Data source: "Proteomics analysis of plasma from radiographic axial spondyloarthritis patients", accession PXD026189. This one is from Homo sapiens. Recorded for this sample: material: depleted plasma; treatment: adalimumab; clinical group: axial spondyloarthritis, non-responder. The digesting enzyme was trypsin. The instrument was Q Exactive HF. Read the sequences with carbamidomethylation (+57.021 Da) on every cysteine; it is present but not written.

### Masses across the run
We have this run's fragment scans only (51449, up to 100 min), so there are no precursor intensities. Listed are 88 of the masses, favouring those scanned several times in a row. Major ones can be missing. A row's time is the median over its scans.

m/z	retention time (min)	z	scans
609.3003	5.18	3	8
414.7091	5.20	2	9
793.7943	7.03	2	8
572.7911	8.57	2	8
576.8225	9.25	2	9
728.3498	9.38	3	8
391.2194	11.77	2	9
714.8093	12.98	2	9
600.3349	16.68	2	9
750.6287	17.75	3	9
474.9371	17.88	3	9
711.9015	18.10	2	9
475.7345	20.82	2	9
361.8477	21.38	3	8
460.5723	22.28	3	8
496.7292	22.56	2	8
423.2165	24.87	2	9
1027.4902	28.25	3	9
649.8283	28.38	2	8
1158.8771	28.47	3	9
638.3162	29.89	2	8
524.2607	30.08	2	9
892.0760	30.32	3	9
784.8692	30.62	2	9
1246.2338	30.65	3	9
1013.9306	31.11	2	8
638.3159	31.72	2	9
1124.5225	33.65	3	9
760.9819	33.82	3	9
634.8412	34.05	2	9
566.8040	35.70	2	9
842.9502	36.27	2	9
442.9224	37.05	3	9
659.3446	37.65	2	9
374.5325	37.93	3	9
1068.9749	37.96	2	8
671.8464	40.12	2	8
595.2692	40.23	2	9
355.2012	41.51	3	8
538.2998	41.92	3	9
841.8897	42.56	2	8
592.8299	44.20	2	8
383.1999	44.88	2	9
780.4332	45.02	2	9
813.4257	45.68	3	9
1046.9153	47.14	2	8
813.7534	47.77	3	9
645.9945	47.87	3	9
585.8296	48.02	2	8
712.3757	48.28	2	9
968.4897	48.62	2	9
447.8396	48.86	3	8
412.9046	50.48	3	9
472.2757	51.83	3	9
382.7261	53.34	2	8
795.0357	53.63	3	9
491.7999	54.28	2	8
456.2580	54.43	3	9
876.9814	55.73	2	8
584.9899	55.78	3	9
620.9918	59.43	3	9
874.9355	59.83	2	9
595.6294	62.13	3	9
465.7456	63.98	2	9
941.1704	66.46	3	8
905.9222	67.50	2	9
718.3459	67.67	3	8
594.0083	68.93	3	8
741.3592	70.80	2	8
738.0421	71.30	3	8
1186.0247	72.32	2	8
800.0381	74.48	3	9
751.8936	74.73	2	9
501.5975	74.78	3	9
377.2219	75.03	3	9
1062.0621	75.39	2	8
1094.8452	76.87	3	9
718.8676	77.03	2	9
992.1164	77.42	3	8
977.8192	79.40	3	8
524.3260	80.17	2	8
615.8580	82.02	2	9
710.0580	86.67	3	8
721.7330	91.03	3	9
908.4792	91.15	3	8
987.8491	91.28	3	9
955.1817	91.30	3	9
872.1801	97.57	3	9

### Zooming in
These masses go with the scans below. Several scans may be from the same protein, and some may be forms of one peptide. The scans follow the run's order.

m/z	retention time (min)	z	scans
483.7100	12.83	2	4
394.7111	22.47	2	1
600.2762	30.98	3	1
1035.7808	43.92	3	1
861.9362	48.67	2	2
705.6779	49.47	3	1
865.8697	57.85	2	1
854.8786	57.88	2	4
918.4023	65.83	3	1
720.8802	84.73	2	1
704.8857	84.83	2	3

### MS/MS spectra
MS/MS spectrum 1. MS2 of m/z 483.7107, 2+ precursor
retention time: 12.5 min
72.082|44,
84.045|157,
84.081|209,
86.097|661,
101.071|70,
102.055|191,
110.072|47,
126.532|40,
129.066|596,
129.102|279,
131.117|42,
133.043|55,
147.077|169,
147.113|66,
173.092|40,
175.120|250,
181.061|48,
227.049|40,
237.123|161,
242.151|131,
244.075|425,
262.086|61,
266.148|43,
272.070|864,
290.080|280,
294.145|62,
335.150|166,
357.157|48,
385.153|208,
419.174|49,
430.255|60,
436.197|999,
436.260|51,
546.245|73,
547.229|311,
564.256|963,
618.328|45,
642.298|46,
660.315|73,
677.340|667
Explained peaks: 84.05 imm. E-H2O | 86.10 imm. L/I | 101.07 imm. Q | 102.06 a1 | 133.04 imm. C(cam) | 175.12 y1 | 242.15 internal-LQ | 262.09 a2 | 272.07 b2-H2O | 290.08 b2 | 335.15 y2 | 385.15 b3-H2O | 419.17 y3-NH3 | 436.20 y3 | 546.25 y4-H2O | 547.23 y4-NH3 | 564.26 y4 | 660.32 y5-NH3 | 677.34 y5
Peptide: ECLQTCR
Confidence: 99%
Other candidates: none

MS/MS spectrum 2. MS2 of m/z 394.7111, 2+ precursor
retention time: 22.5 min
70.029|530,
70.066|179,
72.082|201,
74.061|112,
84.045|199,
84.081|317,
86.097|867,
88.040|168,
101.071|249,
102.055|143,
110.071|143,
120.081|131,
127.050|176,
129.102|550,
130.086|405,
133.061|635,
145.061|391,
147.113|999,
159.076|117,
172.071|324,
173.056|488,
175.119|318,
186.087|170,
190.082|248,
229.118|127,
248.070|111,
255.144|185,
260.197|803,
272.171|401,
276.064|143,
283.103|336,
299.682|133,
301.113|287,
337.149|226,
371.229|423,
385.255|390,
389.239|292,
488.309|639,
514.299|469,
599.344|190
Explained peaks: 72.08 imm. V | 84.05 imm. E-H2O | 84.08 imm. K-NH3 | 86.10 imm. L/I | 88.04 a1 | 101.07 imm. Q | 102.06 imm. E | 129.10 y1-H2O | 130.09 y1-NH3 | 145.06 a2 | 147.11 y1 | 173.06 b2 | 186.09 internal-GQ | 229.12 internal-VE | 260.20 y2 | 283.10 b3-H2O | 299.68 y5-H2O^2+ | 301.11 b3 | 371.23 y3-H2O | 389.24 y3 | 488.31 y4 | 599.34 y5-NH3
Peptide: N[Deamidated]GQVEIK
Confidence: 95%
Other candidates: none

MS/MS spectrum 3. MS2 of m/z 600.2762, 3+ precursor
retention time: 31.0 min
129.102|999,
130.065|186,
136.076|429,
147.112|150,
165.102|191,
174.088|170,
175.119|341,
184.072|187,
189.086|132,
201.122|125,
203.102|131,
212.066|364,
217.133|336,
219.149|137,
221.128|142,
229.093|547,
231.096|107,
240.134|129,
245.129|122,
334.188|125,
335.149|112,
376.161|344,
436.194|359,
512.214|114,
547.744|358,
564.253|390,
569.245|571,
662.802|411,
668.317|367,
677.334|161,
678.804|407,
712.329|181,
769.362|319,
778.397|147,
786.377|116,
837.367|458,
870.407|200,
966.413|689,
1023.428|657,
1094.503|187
Against scan 1, the neutral mass is about 832.40 Da heavier. Shared peaks include scan 1's y1, y2, y3, y4 and y5.
Explained peaks: 175.12 y1 | 212.07 b2-NH3 | 229.09 b2 | 335.15 y2 | 376.16 b3 | 436.19 y3 | 564.25 y4 | 662.80 y10^2+ | 677.33 y5 | 712.33 y11^2+ | 837.37 y6 | 966.41 y7 | 1094.50 y8
Peptide: NNFVTEKECLQTCR
Confidence: 99%
Other candidates: none

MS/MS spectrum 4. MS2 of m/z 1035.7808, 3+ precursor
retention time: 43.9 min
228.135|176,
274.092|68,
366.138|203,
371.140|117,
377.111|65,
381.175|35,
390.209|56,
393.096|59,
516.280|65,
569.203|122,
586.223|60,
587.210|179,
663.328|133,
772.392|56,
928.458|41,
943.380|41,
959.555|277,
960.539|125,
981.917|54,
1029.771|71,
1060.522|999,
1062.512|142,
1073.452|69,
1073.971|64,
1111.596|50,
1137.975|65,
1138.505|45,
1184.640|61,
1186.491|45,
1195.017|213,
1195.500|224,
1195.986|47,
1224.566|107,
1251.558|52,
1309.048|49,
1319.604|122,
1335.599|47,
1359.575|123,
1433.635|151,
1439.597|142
Explained peaks: 228.14 b2 | 371.14 b3-NH3 | 377.11 internal-CTD | 390.21 y3 | 586.22 b5-H2O | 587.21 b5-NH3 | 663.33 y5 | 943.38 b8-NH3 | 1029.77 parent-H2O^3+ | 1060.52 y9 | 1073.45 y18^2+ | 1137.98 y19^2+ | 1186.49 y20-NH3^2+ | 1195.02 y20^2+ | 1251.56 y21^2+ | 1309.05 y22^2+ | 1319.60 y11 | 1359.58 y23^2+ | 1433.64 y12 | 1439.60 y24^2+
Peptide: QVCTDINECETGQHNCVPNSVCINTR
Confidence: 90%
Other candidates: none

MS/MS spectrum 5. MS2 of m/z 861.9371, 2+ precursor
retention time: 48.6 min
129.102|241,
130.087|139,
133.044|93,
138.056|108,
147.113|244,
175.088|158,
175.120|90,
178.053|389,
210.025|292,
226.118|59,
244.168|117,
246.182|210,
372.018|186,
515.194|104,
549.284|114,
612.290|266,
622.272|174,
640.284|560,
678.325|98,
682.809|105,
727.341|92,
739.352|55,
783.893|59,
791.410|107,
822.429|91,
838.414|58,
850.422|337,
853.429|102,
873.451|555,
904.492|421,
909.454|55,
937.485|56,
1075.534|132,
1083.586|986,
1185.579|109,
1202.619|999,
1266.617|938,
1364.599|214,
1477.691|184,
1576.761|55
Explained peaks: 129.10 a2 | 130.09 y1-NH3 | 133.04 imm. C(cam) | 147.11 y1 | 226.12 internal-PQ | 246.18 y2 | 515.19 internal-PQCE | 612.29 a6 | 622.27 b6-H2O | 640.28 b6 | 682.81 b12^2+ | 727.34 internal-PQCEIV | 739.35 b13^2+ | 783.89 y13^2+ | 822.43 a8 | 850.42 b8 | 853.43 parent-NH3^2+ | 873.45 y7 | 1075.53 b10 | 1083.59 y9 | 1364.60 b12 | 1477.69 b13 | 1576.76 b14
Peptide: GVGW[Oxidation]SHPLPQCEIVK
Confidence: 70%
Other candidates: none

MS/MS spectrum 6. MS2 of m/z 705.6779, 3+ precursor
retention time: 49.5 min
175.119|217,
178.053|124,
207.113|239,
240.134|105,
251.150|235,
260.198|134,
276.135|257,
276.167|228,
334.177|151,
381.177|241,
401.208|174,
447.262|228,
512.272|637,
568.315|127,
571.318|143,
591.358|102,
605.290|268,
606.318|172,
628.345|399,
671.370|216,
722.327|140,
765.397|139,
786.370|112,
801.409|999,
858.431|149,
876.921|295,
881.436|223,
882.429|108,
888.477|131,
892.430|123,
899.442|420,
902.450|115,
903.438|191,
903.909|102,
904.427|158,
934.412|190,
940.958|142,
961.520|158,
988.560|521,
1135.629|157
Explained peaks: 175.12 y1 | 207.11 a2 | 276.17 y2 | 401.21 y7^2+ | 605.29 y5 | 801.41 y7 | 876.92 y15^2+ | 902.45 y8 | 940.96 y16^2+
Peptide: AYKSELEEQLTPVAEETR, carrying a sodium ion in place of a proton (+21.982 Da) at an undetermined site
Confidence: 40%
Other candidates: none

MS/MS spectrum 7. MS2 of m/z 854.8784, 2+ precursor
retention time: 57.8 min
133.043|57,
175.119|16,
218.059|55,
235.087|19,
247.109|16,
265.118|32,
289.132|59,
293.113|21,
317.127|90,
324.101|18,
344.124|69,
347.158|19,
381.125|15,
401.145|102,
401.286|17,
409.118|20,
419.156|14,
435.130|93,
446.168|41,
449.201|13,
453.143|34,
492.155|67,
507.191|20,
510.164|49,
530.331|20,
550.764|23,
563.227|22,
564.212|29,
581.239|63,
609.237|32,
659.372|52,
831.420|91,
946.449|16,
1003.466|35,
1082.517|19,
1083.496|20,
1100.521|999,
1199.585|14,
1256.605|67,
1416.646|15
Explained peaks: 133.04 imm. C(cam) | 175.12 y1 | 218.06 internal-CG | 265.12 a2 | 293.11 b2 | 317.13 internal-CGV | 324.10 internal-YC | 381.13 internal-YCG | 401.29 y3 | 435.13 b3-H2O | 453.14 b3 | 492.16 b4-H2O | 510.16 b4 | 530.33 y4 | 550.76 y10^2+ | 581.24 a5 | 609.24 b5 | 659.37 y5 | 831.42 y7 | 946.45 y8 | 1003.47 y9 | 1082.52 y10-H2O | 1083.50 y10-NH3 | 1100.52 y10 | 1199.59 y11 | 1256.61 y12 | 1416.65 y13
Peptide: EYCGVPGDGDEELLR
Confidence: 99%
Other candidates: none

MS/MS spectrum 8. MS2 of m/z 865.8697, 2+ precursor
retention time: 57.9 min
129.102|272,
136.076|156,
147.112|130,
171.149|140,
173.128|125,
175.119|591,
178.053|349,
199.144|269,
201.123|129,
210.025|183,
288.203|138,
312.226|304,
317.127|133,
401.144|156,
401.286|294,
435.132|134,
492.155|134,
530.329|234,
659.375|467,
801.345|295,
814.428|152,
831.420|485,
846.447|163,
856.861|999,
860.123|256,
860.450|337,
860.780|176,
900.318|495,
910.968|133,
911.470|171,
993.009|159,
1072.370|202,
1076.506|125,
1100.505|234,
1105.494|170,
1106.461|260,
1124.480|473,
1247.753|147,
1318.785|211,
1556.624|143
Relative to scan 7, this peptide measures about 21.98 Da heavier. Shared peaks include that scan's y1, y3, y4, y5 and y7.
Explained peaks: 136.08 imm. Y | 175.12 y1 | 288.20 y2 | 317.13 internal-CGV | 401.29 y3 | 435.13 b3-H2O | 492.16 b4-H2O | 530.33 y4 | 659.38 y5 | 801.35 y14^2+ | 831.42 y7 | 856.86 parent-H2O^2+ | 900.32 b8 | 1072.37 b10 | 1105.49 y10-NH3 | 1556.62 b14
Peptide: EYCGVPGDGDEELLR plus a sodium ion in place of a proton (+21.982 Da), site not determined
Confidence: 90%
Other candidates: none

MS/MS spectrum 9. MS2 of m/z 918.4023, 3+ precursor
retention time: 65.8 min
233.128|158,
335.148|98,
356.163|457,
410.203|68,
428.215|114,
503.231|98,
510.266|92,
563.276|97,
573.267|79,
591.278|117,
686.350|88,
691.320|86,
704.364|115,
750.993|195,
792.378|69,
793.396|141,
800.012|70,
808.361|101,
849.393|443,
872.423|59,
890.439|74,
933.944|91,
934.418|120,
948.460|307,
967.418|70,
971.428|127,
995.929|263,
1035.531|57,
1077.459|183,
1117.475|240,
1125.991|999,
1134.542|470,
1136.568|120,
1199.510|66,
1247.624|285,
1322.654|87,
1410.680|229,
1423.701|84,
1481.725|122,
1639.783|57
Explained peaks: -
Peptide: not identified

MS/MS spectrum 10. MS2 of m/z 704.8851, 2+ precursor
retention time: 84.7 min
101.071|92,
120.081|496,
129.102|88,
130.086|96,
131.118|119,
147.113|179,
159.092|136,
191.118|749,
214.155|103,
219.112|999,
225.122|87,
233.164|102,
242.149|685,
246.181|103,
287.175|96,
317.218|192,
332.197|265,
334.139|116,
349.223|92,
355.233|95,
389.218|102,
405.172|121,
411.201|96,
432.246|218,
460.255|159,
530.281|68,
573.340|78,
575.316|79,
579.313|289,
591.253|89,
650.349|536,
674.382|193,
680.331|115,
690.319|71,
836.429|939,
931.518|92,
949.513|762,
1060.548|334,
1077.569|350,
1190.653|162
Explained peaks: 101.07 imm. Q | 120.08 imm. F | 129.10 y1-H2O | 130.09 y1-NH3 | 147.11 y1 | 159.09 imm. W | 191.12 a2 | 214.16 internal-IQ-CO | 219.11 b2 | 242.15 internal-IQ | 246.18 y2 | 317.22 y3 | 332.20 b3 | 334.14 internal-AFD | 355.23 internal-IQL | 389.22 internal-FIQ | 432.25 y4 | 460.26 b4 | 530.28 y9-H2O^2+ | 573.34 b5 | 579.31 y5 | 650.35 y6 | 836.43 y7 | 949.51 y8 | 1060.55 y9-NH3 | 1077.57 y9 | 1190.65 y10
Peptide: AFIQLWAFDAVK
Confidence: 99%
Other candidates: none

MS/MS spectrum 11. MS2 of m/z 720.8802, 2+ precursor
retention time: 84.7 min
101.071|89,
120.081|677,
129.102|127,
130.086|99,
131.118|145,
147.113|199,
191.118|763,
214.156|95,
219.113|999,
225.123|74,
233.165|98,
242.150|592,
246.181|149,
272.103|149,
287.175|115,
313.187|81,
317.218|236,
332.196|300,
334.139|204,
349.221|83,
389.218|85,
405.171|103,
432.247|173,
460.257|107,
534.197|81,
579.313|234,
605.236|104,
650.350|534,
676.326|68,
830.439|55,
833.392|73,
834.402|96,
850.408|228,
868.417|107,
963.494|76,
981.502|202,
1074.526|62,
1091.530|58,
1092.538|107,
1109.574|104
Against scan 10, the neutral mass is about 31.99 Da heavier. The peaks in common include scan 10's b3, b4, y1, y2, y3, y4, y5 and y6. Shifted by that mass: scan 10's y7 to 868.42, y8 to 981.50.
Explained peaks: 101.07 imm. Q | 120.08 imm. F | 129.10 y1-H2O | 130.09 y1-NH3 | 147.11 y1 | 191.12 a2 | 214.16 internal-IQ-CO | 219.11 b2 | 242.15 internal-IQ | 246.18 y2 | 317.22 y3 | 332.20 b3 | 334.14 internal-AFD | 389.22 internal-FIQ | 432.25 y4 | 460.26 b4 | 579.31 y5 | 650.35 y6 | 850.41 y7-H2O | 868.42 y7 | 963.49 y8-H2O | 981.50 y8 | 1092.54 y9-NH3
Peptide: AFIQLW[Dioxidation]AFDAVK
Confidence: 90%
Other candidates: none

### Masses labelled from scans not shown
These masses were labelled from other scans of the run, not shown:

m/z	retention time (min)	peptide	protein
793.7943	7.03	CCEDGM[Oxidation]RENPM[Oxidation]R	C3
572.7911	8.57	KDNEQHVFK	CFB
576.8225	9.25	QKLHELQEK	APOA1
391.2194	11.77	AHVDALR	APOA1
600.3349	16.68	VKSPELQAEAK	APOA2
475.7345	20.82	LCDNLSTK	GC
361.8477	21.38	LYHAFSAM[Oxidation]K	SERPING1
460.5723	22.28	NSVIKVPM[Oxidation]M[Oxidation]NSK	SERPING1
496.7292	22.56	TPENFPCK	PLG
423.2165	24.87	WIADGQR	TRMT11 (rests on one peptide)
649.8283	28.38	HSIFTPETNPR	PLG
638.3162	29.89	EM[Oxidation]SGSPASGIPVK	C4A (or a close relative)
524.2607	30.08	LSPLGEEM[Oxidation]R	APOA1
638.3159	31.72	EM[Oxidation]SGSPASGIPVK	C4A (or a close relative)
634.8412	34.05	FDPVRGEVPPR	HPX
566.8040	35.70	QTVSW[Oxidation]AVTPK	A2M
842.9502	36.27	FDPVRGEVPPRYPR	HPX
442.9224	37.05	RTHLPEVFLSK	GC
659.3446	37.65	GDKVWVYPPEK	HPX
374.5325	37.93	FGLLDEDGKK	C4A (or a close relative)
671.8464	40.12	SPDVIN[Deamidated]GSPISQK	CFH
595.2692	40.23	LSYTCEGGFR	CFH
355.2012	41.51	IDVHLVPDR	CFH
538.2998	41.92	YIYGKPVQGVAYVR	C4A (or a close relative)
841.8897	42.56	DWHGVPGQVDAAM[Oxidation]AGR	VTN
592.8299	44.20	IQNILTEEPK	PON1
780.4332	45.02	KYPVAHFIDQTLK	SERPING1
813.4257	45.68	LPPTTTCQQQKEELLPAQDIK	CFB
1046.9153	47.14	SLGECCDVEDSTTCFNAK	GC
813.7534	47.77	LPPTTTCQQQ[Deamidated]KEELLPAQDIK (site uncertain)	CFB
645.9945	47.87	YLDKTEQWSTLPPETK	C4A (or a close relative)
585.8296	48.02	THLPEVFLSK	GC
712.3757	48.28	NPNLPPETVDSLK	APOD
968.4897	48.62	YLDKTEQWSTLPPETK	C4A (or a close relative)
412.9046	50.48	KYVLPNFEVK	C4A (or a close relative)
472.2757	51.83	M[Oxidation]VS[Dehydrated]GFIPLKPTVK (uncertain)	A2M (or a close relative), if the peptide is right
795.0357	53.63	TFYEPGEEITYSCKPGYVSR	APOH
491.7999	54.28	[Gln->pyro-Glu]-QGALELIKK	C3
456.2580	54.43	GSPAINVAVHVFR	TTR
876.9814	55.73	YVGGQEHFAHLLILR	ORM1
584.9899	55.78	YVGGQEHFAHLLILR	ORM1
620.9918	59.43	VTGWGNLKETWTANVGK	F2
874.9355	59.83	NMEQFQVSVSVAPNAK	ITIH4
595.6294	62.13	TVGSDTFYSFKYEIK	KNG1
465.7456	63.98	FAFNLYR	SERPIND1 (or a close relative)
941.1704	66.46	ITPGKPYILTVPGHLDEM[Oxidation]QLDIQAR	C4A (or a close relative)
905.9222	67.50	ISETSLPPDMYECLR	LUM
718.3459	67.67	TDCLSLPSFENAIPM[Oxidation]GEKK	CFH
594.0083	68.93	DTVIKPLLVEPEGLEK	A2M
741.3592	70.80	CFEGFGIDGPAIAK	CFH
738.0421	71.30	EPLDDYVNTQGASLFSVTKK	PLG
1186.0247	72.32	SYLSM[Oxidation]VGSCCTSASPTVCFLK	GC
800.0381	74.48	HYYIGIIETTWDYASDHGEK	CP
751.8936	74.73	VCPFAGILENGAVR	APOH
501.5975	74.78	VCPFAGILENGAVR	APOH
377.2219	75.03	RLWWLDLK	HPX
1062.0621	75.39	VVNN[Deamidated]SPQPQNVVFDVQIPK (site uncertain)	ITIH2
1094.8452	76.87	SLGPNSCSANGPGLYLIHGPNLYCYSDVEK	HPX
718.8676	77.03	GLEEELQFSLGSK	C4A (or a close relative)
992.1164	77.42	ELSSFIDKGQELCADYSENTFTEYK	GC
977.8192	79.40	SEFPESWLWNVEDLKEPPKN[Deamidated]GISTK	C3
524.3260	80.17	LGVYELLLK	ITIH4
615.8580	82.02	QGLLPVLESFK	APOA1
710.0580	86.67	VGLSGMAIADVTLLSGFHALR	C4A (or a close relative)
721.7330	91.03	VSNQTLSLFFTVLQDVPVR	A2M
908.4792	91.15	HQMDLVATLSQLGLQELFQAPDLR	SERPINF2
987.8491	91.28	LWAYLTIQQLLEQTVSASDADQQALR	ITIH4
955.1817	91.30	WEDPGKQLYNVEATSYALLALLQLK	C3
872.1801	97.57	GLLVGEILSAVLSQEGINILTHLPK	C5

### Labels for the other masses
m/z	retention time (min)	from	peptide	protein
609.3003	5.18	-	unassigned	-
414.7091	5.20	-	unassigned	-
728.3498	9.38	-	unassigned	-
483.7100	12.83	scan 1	ECLQTCR	AMBP
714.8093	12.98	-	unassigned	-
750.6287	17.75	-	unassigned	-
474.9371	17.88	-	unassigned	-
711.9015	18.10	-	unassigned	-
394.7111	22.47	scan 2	N[Deamidated]GQVEIK	C4BPA
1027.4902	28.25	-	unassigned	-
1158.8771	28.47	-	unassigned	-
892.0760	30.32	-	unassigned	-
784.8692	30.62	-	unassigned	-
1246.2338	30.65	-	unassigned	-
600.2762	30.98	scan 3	NNFVTEKECLQTCR	AMBP
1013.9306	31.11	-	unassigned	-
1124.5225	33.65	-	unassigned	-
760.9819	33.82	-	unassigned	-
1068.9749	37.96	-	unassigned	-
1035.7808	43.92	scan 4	QVCTDINECETGQHNCVPNSVCINTR	COMP
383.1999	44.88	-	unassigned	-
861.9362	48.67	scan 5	GVGW[Oxidation]SHPLPQCEIVK (uncertain)	C4BPA, if the peptide is right
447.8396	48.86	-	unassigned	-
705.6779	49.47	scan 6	AYKSELEEQLTPVAEETR plus a sodium ion in place of a proton (+21.982 Da), site not determined (only a guess)	APOE, if the peptide is right
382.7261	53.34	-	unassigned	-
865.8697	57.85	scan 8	EYCGVPGDGDEELLR with a sodium ion in place of a proton (+21.982 Da); the site is not settled	AMBP
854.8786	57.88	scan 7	EYCGVPGDGDEELLR	AMBP
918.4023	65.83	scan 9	unassigned	-
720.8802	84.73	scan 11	AFIQLW[Dioxidation]AFDAVK	AMBP
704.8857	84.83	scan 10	AFIQLWAFDAVK	AMBP

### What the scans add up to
- Scans 1, 3, 7, 8, 10 and 11: 4 peptides of Protein AMBP (AMBP, P02760). These scans cover residues 269-282, 298-309 and 335-349 of its 352 residues.